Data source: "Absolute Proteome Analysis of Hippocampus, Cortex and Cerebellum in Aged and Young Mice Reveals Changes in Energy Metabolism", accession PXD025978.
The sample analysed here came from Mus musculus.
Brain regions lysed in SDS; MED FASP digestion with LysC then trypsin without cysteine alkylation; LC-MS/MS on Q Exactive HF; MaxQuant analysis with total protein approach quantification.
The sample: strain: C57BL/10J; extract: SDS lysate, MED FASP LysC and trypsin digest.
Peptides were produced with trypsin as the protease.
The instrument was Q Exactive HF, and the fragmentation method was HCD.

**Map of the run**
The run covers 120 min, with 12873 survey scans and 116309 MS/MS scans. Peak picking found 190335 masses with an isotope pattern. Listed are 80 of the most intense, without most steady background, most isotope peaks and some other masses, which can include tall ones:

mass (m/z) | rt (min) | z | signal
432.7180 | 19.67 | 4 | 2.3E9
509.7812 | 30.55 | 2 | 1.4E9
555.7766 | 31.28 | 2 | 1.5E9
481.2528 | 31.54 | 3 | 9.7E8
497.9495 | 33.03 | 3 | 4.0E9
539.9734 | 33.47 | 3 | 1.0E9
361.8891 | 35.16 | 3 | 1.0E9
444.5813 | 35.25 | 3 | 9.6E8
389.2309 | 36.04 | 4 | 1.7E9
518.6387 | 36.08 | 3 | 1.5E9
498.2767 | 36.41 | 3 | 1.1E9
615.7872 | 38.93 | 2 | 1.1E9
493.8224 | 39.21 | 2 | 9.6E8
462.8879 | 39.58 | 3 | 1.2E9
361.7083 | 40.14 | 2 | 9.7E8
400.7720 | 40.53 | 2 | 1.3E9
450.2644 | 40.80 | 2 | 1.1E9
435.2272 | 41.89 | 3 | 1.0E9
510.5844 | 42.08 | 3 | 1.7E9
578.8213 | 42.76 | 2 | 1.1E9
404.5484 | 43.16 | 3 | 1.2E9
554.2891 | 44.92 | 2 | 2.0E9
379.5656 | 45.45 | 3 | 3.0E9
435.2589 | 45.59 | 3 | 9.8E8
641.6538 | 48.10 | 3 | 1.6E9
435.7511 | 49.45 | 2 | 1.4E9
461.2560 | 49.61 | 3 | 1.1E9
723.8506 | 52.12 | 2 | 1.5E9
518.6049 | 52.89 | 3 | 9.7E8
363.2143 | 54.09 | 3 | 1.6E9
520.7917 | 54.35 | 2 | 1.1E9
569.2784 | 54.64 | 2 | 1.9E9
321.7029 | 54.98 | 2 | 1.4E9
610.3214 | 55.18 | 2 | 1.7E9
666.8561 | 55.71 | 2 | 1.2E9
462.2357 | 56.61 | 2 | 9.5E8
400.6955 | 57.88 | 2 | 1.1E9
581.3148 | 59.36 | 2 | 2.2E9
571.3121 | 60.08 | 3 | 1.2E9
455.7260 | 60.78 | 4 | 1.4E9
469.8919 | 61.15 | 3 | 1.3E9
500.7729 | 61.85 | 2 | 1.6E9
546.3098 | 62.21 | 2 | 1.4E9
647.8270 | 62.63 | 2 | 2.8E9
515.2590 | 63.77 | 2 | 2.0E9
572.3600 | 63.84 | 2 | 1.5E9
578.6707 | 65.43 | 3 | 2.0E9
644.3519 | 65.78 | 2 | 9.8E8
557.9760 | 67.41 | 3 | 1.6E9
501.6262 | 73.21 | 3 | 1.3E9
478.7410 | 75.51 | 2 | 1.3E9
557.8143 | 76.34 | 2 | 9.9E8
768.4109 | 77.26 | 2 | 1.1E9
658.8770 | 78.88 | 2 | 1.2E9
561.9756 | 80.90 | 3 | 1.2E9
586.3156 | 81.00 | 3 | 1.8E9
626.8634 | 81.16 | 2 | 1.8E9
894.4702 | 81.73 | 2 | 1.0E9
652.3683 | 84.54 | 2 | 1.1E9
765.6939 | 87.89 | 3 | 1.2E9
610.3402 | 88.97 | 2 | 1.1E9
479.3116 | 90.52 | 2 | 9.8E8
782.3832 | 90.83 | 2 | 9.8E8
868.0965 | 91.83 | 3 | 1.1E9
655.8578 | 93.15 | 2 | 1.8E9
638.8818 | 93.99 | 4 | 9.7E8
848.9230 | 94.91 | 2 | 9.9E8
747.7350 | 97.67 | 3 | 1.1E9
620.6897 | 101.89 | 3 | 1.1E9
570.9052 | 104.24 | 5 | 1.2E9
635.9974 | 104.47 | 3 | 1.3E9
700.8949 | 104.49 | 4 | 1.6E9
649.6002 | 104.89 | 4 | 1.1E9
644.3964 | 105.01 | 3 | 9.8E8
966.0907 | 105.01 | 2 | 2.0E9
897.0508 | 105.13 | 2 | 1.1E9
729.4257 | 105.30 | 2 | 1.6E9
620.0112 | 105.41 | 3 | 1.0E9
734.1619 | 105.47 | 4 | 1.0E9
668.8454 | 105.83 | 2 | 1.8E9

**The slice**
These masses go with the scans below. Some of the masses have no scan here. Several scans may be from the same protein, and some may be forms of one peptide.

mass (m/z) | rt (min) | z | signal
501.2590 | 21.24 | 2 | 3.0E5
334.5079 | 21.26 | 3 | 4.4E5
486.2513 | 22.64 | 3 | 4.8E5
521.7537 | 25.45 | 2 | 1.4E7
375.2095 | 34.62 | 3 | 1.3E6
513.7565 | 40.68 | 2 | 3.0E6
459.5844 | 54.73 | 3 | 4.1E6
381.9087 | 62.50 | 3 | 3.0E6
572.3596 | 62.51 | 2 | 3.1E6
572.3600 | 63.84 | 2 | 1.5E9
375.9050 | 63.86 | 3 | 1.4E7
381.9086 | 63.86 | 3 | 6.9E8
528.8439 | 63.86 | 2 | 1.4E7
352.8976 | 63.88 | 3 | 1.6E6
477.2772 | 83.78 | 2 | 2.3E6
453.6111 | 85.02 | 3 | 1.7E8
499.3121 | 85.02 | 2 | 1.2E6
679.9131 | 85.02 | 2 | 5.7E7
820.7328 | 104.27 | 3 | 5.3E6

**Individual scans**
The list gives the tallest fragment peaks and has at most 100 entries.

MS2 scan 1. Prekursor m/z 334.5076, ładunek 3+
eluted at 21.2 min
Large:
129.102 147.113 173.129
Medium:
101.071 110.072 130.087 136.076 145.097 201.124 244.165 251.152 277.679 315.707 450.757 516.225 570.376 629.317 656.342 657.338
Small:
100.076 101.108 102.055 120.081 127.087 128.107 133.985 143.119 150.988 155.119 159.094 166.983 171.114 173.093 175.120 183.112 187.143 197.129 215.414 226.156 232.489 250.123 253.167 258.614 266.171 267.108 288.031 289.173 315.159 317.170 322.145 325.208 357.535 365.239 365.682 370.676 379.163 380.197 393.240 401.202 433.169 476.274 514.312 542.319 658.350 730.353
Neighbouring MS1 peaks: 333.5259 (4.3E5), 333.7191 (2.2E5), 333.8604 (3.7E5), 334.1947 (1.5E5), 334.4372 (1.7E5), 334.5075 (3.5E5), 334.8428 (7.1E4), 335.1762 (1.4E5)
Matched peaks:
147.113 y1 +K
250.123 y2 +C
379.163 y3 +E
516.225 y4 +H
258.614 y4^2+
629.317 y5 +L
315.159 y5^2+
730.353 y6 +T
365.682 y6^2+
401.202 y7^2+ +A
201.124 b2 +TV
129.102 y1-H2O
130.087 y1-NH3
183.112 b2-H2O
173.129 a2
244.165 a3
143.119 internal-VA-CO
145.097 internal-AT-CO
171.114 internal-VA
173.093 internal-AT
251.152 internal-LH
267.108 internal-HE
101.108 imm K
102.055 imm E
110.072 imm H
First choice: TVATLHECK
Confidence: confident
Source protein: 2',3'-cyclic-nucleotide 3'-phosphodiesterase (Cnp, P16330)

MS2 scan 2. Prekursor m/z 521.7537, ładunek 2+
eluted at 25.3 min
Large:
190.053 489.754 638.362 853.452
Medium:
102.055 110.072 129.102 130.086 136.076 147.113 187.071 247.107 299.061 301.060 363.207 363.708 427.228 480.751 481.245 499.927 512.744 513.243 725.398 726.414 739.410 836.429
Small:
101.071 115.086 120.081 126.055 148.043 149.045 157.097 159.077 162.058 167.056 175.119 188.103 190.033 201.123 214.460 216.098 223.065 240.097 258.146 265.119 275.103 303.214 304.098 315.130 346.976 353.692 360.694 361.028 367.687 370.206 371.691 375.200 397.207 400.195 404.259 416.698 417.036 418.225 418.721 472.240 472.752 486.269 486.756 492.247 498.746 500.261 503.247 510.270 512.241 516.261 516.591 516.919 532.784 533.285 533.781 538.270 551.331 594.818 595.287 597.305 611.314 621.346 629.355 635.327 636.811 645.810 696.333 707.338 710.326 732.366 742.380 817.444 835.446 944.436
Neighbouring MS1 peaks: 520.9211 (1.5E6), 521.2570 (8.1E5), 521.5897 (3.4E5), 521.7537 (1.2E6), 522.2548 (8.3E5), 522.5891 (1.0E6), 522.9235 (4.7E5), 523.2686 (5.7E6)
Matched peaks:
147.113 y1 +K
303.214 y2 +R
404.259 y3 +T
551.331 y4 +F
638.362 y5 +S
739.410 y6 +T
370.206 y6^2+
853.452 y7 +N
427.228 y7^2+
190.053 b1 +[+42.0106]-M[+15.9949]
304.098 b2 +N
129.102 y1-H2O
130.086 y1-NH3
835.446 y7-H2O
836.429 y7-NH3
418.225 y7-H2O^2+
418.721 y7-NH3^2+
240.097 b2-CH4SO
162.058 a1
489.754 precursor-CH4SO^2+
512.744 precursor-H2O^2+
513.243 precursor-NH3^2+
120.081 imm F
First choice: [+42.0106]-M[+15.9949]NTSFTRK
Confidence: confident
Source protein: 2',3'-cyclic-nucleotide 3'-phosphodiesterase (Cnp, P16330)

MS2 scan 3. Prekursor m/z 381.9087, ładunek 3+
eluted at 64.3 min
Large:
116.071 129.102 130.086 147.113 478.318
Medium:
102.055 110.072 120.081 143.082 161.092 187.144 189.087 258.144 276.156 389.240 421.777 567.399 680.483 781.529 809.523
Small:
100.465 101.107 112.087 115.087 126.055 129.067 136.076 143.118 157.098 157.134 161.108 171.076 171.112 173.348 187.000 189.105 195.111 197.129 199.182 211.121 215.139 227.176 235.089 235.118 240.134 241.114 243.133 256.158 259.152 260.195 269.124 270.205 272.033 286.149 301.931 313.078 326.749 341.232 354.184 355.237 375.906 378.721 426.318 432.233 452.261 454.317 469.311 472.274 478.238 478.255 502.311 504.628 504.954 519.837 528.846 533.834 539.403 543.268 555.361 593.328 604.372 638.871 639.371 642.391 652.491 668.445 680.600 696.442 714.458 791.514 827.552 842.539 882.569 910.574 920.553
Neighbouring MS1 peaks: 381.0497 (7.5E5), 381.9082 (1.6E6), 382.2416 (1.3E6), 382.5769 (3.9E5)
Matched peaks:
147.113 y1 +K
276.156 y2 +E
389.240 y3 +L
842.539 y7
421.777 y7^2+
478.318 y8^2+ +L
528.846 y9^2+ +T
189.087 b2 +ST
642.391 b6
129.102 y1-H2O
130.086 y1-NH3
258.144 y2-H2O
469.311 y8-H2O^2+
519.837 y9-H2O^2+
171.076 b2-H2O
161.092 a2
375.906 precursor-H2O^3+
187.144 internal-TL-CO
197.129 internal-TL-H2O
199.182 internal-LI-CO
215.139 internal-TL
227.176 internal-LI
243.133 internal-LE
341.232 internal-LAR
454.317 internal-LARL
101.107 imm K
102.055 imm E
112.087 imm R-NH3
First choice: STLARLILEK
Confidence: confident
Source protein: 2',3'-cyclic-nucleotide 3'-phosphodiesterase (Cnp, P16330)

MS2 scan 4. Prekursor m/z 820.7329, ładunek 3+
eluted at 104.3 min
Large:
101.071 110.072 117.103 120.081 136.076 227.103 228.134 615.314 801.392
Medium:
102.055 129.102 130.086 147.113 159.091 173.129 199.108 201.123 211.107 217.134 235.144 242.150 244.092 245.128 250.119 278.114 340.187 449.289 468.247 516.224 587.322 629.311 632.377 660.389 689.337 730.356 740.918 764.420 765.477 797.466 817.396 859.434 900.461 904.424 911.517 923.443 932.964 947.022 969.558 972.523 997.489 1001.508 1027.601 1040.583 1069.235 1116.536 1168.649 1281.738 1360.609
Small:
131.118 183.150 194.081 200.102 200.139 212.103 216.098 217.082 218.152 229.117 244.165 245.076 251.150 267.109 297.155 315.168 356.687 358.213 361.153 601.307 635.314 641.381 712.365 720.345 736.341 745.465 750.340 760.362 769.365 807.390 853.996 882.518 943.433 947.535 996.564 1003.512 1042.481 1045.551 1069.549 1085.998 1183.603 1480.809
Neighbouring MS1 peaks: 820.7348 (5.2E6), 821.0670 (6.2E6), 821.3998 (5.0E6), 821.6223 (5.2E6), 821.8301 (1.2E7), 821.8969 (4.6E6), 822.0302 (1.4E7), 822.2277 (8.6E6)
Against scan 1, the neutral mass is about 1458.68 Da heavier. Shared peaks include scan 1's y1, y2, y4, y5 and y6.
Matched peaks:
147.113 y1 +K
250.119 y2 +C
516.224 y4 +HE
629.311 y5 +L
730.356 y6 +T
801.392 y7 +A
900.461 y8 +V
1001.508 y9 +T
1116.536 y10 +D
1360.609 y12 +DE
923.443 y16^2+
227.103 b2 +PE
340.187 b3 +L
468.247 b4 +Q
615.314 b5 +F
712.365 b6 +P
859.434 b7 +F
972.523 b8 +L
129.102 y1-H2O
130.086 y1-NH3
361.153 y3-H2O
199.108 a2
587.322 a5
358.213 internal-PFL
101.071 imm Q
102.055 imm E
110.072 imm H
120.081 imm F
First choice: PELQFPFLQDEDTVATLHECK
Confidence: confident
Source protein: 2',3'-cyclic-nucleotide 3'-phosphodiesterase (Cnp, P16330)

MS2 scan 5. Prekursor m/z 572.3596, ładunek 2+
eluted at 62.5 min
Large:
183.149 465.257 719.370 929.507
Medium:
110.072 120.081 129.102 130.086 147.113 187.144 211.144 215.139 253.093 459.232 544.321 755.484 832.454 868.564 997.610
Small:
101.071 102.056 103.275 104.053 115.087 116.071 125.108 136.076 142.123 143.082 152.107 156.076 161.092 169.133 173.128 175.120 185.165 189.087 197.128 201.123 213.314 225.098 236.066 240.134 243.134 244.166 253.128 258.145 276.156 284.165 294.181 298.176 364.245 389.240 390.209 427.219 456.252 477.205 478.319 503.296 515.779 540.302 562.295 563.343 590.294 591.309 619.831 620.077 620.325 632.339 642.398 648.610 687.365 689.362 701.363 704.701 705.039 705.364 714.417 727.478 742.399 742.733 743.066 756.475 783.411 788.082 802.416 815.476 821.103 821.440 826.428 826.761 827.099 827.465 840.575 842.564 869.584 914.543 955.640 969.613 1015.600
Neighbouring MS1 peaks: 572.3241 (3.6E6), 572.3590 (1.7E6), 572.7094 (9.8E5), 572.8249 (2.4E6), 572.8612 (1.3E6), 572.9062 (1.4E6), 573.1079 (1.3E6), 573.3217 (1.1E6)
The same neutral mass as scan 3, in a different charge state, but 2 min earlier. The peaks in common include scan 3's b2, b6, y1, y2, y3 and y8^2+.
Matched peaks:
147.113 y1 +K
276.156 y2 +E
389.240 y3 +L
955.640 y8
478.319 y8^2+
189.087 b2 +ST
642.398 b6
755.484 b7 +I
868.564 b8 +L
997.610 b9 +E
129.102 y1-H2O
130.086 y1-NH3
258.145 y2-H2O
284.165 b3-H2O
161.092 a2
969.613 a9
102.056 imm E
First choice: STLARLILEK
Confidence: confident
Source protein: 2',3'-cyclic-nucleotide 3'-phosphodiesterase (Cnp, P16330)

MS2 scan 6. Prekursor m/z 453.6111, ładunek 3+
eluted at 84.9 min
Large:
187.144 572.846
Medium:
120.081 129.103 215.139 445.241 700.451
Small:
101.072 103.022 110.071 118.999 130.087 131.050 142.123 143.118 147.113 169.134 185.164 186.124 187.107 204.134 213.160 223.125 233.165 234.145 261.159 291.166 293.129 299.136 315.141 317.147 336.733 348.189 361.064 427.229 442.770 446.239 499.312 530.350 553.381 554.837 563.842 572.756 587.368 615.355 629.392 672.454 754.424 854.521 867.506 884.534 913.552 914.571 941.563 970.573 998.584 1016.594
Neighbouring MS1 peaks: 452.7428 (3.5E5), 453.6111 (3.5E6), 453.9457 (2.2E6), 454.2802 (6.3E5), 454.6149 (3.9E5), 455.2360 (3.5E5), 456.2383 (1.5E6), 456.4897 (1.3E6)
Matched peaks:
147.113 y1 +K
204.134 y2 +G
291.166 y3 +S
348.189 y4 +G
445.241 y5 +P
223.125 y5^2+
884.534 y9
442.770 y9^2+
499.312 y10^2+ +I
572.846 y11^2+ +F
629.392 y12^2+ +L
215.139 b2 +TL
129.103 y1-H2O
130.087 y1-NH3
186.124 y2-H2O
187.107 y2-NH3
427.229 y5-H2O
754.424 y8-NH3
867.506 y9-NH3
563.842 y11-H2O^2+
187.144 a2
233.165 internal-LF-CO
261.159 internal-LF
299.136 internal-PGSG
530.350 internal-FILR
120.081 imm F
First choice: TLFILRGLPGSGK
Confidence: confident
Source protein: 2',3'-cyclic-nucleotide 3'-phosphodiesterase (Cnp, P16330)

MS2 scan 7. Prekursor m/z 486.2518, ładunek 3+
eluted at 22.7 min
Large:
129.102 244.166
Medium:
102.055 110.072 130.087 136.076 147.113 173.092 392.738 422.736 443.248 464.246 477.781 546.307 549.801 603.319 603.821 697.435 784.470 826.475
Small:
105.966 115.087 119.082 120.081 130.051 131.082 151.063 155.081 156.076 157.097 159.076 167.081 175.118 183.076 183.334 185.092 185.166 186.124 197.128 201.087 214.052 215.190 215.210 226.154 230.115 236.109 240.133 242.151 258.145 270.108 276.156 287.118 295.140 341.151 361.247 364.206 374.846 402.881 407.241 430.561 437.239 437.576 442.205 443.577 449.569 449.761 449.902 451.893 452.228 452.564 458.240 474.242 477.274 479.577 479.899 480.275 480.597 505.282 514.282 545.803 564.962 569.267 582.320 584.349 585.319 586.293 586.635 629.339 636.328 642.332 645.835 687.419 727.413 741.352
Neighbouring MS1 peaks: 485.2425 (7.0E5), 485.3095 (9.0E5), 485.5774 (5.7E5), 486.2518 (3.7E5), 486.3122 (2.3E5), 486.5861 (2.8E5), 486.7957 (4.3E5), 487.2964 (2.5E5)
Matched peaks:
147.113 y1 +K
687.419 y6
784.470 y7 +P
392.738 y7^2+
449.761 y8^2+ +N
514.282 y9^2+ +E
549.801 y10^2+ +A
585.319 y11^2+ +A
201.087 b2 +EA
129.102 y1-H2O
130.087 y1-NH3
505.282 y9-H2O^2+
183.076 b2-H2O
270.108 b3-H2O
102.055 a1
173.092 a2
230.115 internal-ASA
First choice: EASAAENPPVRTSK
Confidence: confident
Source protein: Laminin subunit alpha-1 (Lama1, P19137)

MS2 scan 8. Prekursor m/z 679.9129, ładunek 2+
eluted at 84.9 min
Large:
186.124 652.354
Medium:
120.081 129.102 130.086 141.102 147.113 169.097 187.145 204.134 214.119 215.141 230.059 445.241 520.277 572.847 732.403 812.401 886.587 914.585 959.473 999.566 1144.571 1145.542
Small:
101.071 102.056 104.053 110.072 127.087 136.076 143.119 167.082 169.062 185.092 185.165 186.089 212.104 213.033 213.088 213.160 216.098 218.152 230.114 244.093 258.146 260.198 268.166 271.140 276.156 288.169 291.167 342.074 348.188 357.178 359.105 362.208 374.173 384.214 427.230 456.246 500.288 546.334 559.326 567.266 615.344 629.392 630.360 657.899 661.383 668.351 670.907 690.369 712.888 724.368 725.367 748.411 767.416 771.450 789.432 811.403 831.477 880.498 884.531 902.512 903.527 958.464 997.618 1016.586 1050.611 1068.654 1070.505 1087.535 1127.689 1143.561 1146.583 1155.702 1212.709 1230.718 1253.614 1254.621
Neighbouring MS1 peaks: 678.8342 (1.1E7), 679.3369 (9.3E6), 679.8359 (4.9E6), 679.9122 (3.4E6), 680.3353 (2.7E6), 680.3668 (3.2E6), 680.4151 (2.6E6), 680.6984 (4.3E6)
Same neutral mass as scan 6, at another charge and at about the same time. Shared peaks include that scan's y1, y2, y3, y4, y5, y9, y11^2+ and y12^2+.
Matched peaks:
147.113 y1 +K
204.134 y2 +G
291.167 y3 +S
348.188 y4 +G
445.241 y5 +P
615.344 y7 +GL
771.450 y8 +R
884.531 y9 +L
997.618 y10 +I
572.847 y11^2+ +F
629.392 y12^2+ +L
215.141 b2 +TL
362.208 b3 +F
914.585 b8
1068.654 b10 +PG
1155.702 b11 +S
1212.709 b12 +G
129.102 y1-H2O
130.086 y1-NH3
186.124 y2-H2O
427.230 y5-H2O
187.145 a2
886.587 a8
1127.689 a11
670.907 precursor-H2O^2+
268.166 internal-GLP
120.081 imm F
First choice: TLFILRGLPGSGK
Confidence: confident
Source protein: 2',3'-cyclic-nucleotide 3'-phosphodiesterase (Cnp, P16330)
Likely interfering peptide: QTISNACGTIGLIHAIANNK (3+), giving b2 230.114, y6 630.360, y7 767.416, y8 880.498, y10 1050.611

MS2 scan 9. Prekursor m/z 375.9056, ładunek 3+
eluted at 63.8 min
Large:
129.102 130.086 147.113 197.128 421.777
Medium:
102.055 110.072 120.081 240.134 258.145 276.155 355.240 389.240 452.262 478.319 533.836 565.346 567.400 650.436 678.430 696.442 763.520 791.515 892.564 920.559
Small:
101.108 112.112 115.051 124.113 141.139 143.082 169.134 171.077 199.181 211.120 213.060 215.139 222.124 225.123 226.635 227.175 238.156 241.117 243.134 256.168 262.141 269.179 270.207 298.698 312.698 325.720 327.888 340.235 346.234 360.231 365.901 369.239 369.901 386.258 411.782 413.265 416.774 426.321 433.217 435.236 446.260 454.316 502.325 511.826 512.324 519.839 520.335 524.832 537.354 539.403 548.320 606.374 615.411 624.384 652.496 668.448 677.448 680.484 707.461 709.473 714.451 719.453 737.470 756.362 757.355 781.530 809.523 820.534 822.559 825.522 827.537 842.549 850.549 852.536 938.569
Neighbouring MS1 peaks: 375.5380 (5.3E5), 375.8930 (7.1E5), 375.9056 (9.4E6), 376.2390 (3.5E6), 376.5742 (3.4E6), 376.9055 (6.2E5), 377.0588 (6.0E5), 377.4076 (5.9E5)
Against scan 3, this peptide measures about 18.01 Da lighter. Shared peaks include that scan's y1, y2, y3, y7, y7^2+ and y8^2+. Moved by the same mass, divided by the ion's charge: scan 3's b2 to 171.077, b6 to 624.384, y9^2+ to 519.839.
Matched peaks:
147.113 y1 +K
276.155 y2 +E
389.240 y3 +L
502.325 y4 +I
615.411 y5 +L
386.258 y6^2+ +R
842.549 y7 +A
421.777 y7^2+
478.319 y8^2+ +L
519.839 y9^2+ +T[-18.0106]
171.077 b2 +ST[-18.0106]
624.384 b6
312.698 b6^2+
737.470 b7 +I
369.239 b7^2+
850.549 b8 +L
129.102 y1-H2O
130.086 y1-NH3
258.145 y2-H2O
825.522 y7-NH3
413.265 y7-NH3^2+
606.374 b6-H2O
719.453 b7-H2O
360.231 b7-H2O^2+
416.774 b8-H2O^2+
143.082 a2
256.168 a3
709.473 a7
822.559 a8
369.901 precursor-H2O^3+
454.316 internal-LARL
101.108 imm K
102.055 imm E
First choice: ST[-18.0106]LARLILEK
Confidence: likely
Close rivals: S[-18.0106]TLARLILEK (unlikely)
Source protein: 2',3'-cyclic-nucleotide 3'-phosphodiesterase (Cnp, P16330)

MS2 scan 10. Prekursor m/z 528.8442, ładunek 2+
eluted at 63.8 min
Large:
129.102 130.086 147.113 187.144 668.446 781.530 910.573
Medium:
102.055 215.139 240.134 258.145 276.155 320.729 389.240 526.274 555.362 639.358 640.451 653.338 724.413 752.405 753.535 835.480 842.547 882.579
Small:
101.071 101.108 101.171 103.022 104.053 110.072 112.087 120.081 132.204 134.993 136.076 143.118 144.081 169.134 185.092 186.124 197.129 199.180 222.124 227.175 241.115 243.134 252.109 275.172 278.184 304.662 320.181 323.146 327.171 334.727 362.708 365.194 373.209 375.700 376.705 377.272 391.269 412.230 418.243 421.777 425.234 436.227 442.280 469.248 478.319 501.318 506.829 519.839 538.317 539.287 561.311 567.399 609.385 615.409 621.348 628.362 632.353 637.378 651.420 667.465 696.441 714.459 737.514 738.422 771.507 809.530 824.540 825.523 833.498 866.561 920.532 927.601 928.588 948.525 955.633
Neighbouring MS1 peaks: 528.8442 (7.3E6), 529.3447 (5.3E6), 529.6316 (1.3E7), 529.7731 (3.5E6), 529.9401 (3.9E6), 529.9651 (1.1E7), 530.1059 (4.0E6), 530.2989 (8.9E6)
Relative to scan 3, the neutral mass is about 87.03 Da lighter. The two peak together, so the shorter may have broken off the longer in the ion source. Recurring here: scan 3's y1, y2, y3, y7, y7^2+ and y8^2+. Moved by the same mass: that scan's b6 to 555.362 (b5 here).
Matched peaks:
147.113 y1 +K
276.155 y2 +E
389.240 y3 +L
615.409 y5 +LI
771.507 y6 +R
842.547 y7 +A
421.777 y7^2+
955.633 y8 +L
478.319 y8^2+
215.139 b2 +TL
442.280 b4 +AR
555.362 b5 +L
278.184 b5^2+
668.446 b6 +I
334.727 b6^2+
781.530 b7 +L
391.269 b7^2+
910.573 b8 +E
129.102 y1-H2O
130.086 y1-NH3
258.145 y2-H2O
824.540 y7-H2O
825.523 y7-NH3
197.129 b2-H2O
651.420 b6-NH3
187.144 a2
640.451 a6
753.535 a7
882.579 a8
519.839 precursor-H2O^2+
199.180 internal-LI-CO
227.175 internal-LI
243.134 internal-LE
101.108 imm K
102.055 imm E
112.087 imm R-NH3
First choice: TLARLILEK
Confidence: confident
Source protein: 2',3'-cyclic-nucleotide 3'-phosphodiesterase (Cnp, P16330)

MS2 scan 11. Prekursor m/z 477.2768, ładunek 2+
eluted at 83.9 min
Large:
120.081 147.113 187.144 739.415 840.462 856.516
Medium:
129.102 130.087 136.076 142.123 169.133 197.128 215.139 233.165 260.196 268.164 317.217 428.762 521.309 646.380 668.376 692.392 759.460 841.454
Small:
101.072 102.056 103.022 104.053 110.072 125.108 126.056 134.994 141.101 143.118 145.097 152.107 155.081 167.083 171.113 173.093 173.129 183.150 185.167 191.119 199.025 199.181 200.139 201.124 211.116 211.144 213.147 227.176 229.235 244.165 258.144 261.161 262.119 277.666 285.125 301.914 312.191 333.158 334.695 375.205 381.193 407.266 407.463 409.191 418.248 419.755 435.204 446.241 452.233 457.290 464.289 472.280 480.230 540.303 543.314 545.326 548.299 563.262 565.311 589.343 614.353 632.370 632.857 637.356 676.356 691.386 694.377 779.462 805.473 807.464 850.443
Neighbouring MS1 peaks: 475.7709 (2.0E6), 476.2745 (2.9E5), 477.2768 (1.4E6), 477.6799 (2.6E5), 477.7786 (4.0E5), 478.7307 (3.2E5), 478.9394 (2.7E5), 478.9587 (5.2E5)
Matched peaks:
147.113 y1 +K
260.196 y2 +L
407.266 y3 +F
464.289 y4 +G
521.309 y5 +G
261.161 y5^2+
668.376 y6 +F
334.695 y6^2+
739.415 y7 +A
840.462 y8 +T
215.139 b2 +LT
129.102 y1-H2O
130.087 y1-NH3
197.128 b2-H2O
268.164 b3-H2O
187.144 a2
145.097 internal-TA-CO
155.081 internal-TA-H2O
173.093 internal-TA
262.119 internal-FGG
333.158 internal-AFGG
375.205 internal-GGFL
409.191 internal-FGGF
120.081 imm F
First choice: LTAFGGFLK
Confidence: confident
Source protein: Laminin subunit alpha-1 (Lama1, P19137)

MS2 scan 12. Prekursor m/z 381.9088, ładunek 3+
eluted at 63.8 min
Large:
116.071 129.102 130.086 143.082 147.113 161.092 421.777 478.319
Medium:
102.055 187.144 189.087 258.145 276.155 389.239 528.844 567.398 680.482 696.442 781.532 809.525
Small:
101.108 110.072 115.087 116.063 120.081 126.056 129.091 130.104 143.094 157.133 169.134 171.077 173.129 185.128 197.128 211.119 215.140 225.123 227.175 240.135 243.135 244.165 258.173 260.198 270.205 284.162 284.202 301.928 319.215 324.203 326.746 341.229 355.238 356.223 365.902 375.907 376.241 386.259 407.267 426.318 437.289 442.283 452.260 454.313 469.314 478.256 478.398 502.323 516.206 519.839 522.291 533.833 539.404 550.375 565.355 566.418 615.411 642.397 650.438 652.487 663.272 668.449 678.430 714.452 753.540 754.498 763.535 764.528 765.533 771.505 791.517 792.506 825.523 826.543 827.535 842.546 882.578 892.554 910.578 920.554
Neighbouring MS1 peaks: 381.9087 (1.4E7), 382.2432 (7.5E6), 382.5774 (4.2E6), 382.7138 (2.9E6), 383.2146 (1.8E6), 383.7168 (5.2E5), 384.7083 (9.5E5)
Same neutral mass as scan 5, at another charge. Shared peaks include that scan's b2, b6, y1, y2, y3 and y8^2+.
Matched peaks:
147.113 y1 +K
276.155 y2 +E
389.239 y3 +L
502.323 y4 +I
615.411 y5 +L
771.505 y6 +R
386.259 y6^2+
842.546 y7 +A
421.777 y7^2+
478.319 y8^2+ +L
319.215 y8^3+
528.844 y9^2+ +T
189.087 b2 +ST
642.397 b6
129.102 y1-H2O
130.086 y1-NH3
258.145 y2-H2O
825.523 y7-NH3
469.314 y8-H2O^2+
519.839 y9-H2O^2+
171.077 b2-H2O
284.162 b3-H2O
161.092 a2
375.907 precursor-H2O^3+
157.133 internal-LA-CO
185.128 internal-LA
187.144 internal-TL-CO
197.128 internal-TL-H2O
215.140 internal-TL
225.123 internal-LE-H2O
227.175 internal-LI
243.135 internal-LE
341.229 internal-LAR
454.313 internal-LARL
101.108 imm K
102.055 imm E
130.104 y1-H2O iso1
376.241 precursor-H2O^3+ iso1
First choice: STLARLILEK
Confidence: confident
Source protein: 2',3'-cyclic-nucleotide 3'-phosphodiesterase (Cnp, P16330)

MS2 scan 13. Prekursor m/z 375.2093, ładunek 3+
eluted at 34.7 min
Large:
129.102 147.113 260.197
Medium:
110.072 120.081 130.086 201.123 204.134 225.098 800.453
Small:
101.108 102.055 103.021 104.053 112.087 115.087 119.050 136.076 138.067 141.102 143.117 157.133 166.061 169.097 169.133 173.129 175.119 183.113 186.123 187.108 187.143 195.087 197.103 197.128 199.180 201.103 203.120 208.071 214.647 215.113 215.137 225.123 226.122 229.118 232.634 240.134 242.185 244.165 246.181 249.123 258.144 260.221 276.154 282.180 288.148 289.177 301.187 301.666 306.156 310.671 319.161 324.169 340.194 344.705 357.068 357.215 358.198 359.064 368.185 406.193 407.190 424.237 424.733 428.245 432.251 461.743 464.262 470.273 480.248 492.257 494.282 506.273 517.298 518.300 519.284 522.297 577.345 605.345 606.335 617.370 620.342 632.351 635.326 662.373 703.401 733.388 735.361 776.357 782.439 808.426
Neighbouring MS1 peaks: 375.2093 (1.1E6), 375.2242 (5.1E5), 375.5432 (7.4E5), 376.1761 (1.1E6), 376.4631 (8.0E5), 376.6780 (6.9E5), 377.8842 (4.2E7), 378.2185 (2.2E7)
Matched peaks:
147.113 y1 +K
204.134 y2 +G
319.161 y3 +D
406.193 y4 +S
703.401 y7 +ALL
800.453 y8 +P
187.108 b2 +VS
324.169 b3 +H
492.257 b5 +PA
605.345 b6 +L
129.102 y1-H2O
130.086 y1-NH3
186.123 y2-H2O
195.087 y4-NH3^2+
782.439 y8-H2O
169.097 b2-H2O
306.156 b3-H2O
480.248 b10-H2O^2+
464.262 a5
577.345 a6
282.180 internal-PAL
101.108 imm K
110.072 imm H
First choice: VSHPALLSDGK
Confidence: confident
Source protein: Laminin subunit alpha-1 (Lama1, P19137)

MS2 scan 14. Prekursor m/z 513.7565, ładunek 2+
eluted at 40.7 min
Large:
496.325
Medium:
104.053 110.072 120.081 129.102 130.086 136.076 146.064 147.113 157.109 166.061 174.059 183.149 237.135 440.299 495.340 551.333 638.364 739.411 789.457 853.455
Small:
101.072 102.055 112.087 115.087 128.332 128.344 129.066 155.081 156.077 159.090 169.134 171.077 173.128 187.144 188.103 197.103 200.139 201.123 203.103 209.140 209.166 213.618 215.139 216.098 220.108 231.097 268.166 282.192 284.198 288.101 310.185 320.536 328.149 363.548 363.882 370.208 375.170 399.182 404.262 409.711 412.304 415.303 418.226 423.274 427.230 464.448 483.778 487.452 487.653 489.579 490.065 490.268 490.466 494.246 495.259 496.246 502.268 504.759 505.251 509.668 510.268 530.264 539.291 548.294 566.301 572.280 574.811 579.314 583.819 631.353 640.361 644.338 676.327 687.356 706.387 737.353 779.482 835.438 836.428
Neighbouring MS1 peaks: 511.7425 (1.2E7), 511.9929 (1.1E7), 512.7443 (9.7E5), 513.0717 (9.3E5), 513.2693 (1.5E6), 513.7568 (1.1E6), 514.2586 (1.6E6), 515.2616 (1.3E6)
Relative to scan 2, the neutral mass is about 15.99 Da lighter. Shared peaks include that scan's y1, y3, y4, y5, y6, y6^2+, y7 and y7^2+. Shifted by that mass: scan 2's b1 to 174.059, b2 to 288.101.
Matched peaks:
147.113 y1 +K
404.262 y3 +TR
551.333 y4 +F
638.364 y5 +S
739.411 y6 +T
370.208 y6^2+
853.455 y7 +N
427.230 y7^2+
174.059 b1 +[+42.0106]-M
288.101 b2 +N
129.102 y1-H2O
130.086 y1-NH3
835.438 y7-H2O
836.428 y7-NH3
418.226 y7-H2O^2+
146.064 a1
104.053 imm M
112.087 imm R-NH3
120.081 imm F
First choice: [+42.0106]-MNTSFTRK
Confidence: confident
Source protein: 2',3'-cyclic-nucleotide 3'-phosphodiesterase (Cnp, P16330)

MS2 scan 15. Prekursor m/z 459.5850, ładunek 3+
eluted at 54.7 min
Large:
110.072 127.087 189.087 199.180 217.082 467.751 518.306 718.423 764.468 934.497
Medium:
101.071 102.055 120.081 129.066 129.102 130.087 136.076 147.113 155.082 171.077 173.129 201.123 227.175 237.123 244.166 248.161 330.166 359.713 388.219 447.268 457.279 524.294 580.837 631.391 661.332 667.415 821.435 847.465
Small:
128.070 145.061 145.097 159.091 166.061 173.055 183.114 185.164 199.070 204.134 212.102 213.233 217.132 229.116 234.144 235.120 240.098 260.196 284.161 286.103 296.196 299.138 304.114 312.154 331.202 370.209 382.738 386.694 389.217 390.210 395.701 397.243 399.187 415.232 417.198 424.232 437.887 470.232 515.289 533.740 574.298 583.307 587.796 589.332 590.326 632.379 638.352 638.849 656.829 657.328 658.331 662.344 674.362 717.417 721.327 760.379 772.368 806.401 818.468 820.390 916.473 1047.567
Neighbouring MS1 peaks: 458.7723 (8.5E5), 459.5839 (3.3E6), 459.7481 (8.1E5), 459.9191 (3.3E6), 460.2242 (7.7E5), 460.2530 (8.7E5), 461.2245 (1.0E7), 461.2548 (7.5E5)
Matched peaks:
147.113 y1 +K
204.134 y2 +G
447.268 y4 +SR
518.306 y5 +A
631.391 y6 +L
718.423 y7 +S
359.713 y7^2+
847.465 y8 +E
424.232 y8^2+
934.497 y9 +S
467.751 y9^2+
524.294 y10^2+ +I
580.837 y11^2+ +L
638.352 y12^2+ +D
217.082 b2 +TD
330.166 b3 +L
129.102 y1-H2O
130.087 y1-NH3
415.232 y8-H2O^2+
515.289 y10-H2O^2+
199.070 b2-H2O
312.154 b3-H2O
189.087 a2
286.103 internal-SES-H2O
304.114 internal-SES
417.198 internal-ISES
102.055 imm E
638.849 y12^2+ iso1
First choice: TDLISESLASRGK
Confidence: confident
Source protein: Laminin subunit alpha-1 (Lama1, P19137)

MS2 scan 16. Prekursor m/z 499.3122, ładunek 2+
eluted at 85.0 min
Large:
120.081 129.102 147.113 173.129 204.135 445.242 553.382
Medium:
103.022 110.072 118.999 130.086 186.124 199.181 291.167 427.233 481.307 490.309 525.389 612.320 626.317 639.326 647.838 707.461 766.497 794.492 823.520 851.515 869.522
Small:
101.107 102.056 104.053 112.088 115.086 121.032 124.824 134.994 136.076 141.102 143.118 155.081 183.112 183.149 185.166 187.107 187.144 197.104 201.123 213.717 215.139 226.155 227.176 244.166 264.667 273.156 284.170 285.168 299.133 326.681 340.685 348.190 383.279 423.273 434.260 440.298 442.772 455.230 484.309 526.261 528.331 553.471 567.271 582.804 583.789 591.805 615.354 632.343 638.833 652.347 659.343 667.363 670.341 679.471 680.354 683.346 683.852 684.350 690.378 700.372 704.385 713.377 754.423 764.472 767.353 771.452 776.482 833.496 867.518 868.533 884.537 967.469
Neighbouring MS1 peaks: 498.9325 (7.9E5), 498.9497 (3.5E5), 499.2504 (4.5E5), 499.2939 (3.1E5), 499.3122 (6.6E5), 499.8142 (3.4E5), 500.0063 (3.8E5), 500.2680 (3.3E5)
Compared with scan 8, this peptide measures about 361.20 Da lighter. The two peak together, so the shorter may have broken off the longer in the ion source. Recurring here: that scan's y1, y2, y3, y4, y5, y7, y8 and y9. Shifted by that mass: scan 8's b8 to 553.382 (b5 here), b10 to 707.461 (b7 here), b11 to 794.492 (b8 here), b12 to 851.515 (b9 here).
Matched peaks:
147.113 y1 +K
204.135 y2 +G
291.167 y3 +S
348.190 y4 +G
445.242 y5 +P
615.354 y7 +GL
771.452 y8 +R
884.537 y9 +L
442.772 y9^2+
227.176 b2 +IL
383.279 b3 +R
440.298 b4 +G
553.382 b5 +L
707.461 b7 +PG
794.492 b8 +S
851.515 b9 +G
129.102 y1-H2O
130.086 y1-NH3
186.124 y2-H2O
187.107 y2-NH3
273.156 y3-H2O
427.233 y5-H2O
754.423 y8-NH3
867.518 y9-NH3
434.260 y9-NH3^2+
423.273 b4-NH3
776.482 b8-H2O
833.496 b9-H2O
199.181 a2
525.389 a5
766.497 a8
823.520 a9
490.309 precursor-H2O^2+
101.107 imm K
112.088 imm R-NH3
First choice: ILRGLPGSGK
Confidence: confident
Source protein: 2',3'-cyclic-nucleotide 3'-phosphodiesterase (Cnp, P16330) (or a close relative)

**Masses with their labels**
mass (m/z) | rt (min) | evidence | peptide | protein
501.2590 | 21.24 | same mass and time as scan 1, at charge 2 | TVATLHECK | Cnp
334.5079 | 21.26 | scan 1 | TVATLHECK | Cnp
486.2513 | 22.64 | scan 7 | EASAAENPPVRTSK | Lama1
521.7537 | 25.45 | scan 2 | [+42.0106]-M[+15.9949]NTSFTRK | Cnp
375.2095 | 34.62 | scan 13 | VSHPALLSDGK | Lama1
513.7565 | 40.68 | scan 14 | [+42.0106]-MNTSFTRK | Cnp
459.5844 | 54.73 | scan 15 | TDLISESLASRGK | Lama1
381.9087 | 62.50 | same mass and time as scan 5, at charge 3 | STLARLILEK | Cnp
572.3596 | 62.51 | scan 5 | STLARLILEK | Cnp
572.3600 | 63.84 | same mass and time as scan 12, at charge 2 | STLARLILEK | Cnp
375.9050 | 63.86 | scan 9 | ST[-18.0106]LARLILEK (site uncertain) | Cnp
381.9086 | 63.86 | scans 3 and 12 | STLARLILEK | Cnp
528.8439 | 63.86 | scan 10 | TLARLILEK | Cnp
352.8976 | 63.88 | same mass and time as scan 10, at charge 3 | TLARLILEK | Cnp
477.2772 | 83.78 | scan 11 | LTAFGGFLK | Lama1
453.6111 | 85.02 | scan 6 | TLFILRGLPGSGK | Cnp
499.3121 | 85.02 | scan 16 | ILRGLPGSGK | Cnp (or a close relative)
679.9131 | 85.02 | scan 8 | TLFILRGLPGSGK | Cnp
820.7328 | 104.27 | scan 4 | PELQFPFLQDEDTVATLHECK | Cnp

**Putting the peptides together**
- Scans 1, 2, 3, 4, 5, 6, 8, 9, 10, 12, 14 and 16: 7 peptides of 2',3'-cyclic-nucleotide 3'-phosphodiesterase (Cnp, P16330). These scans cover residues 1-8 and 30-73 of its 420 residues. 1 of the peptides could also come from a close relative.
- Scans 7, 11, 13 and 15: 4 peptides of Laminin subunit alpha-1 (Lama1, P19137). These scans cover residues 587-595, 1937-1949, 2226-2239 and 2794-2804 of its 3083 residues.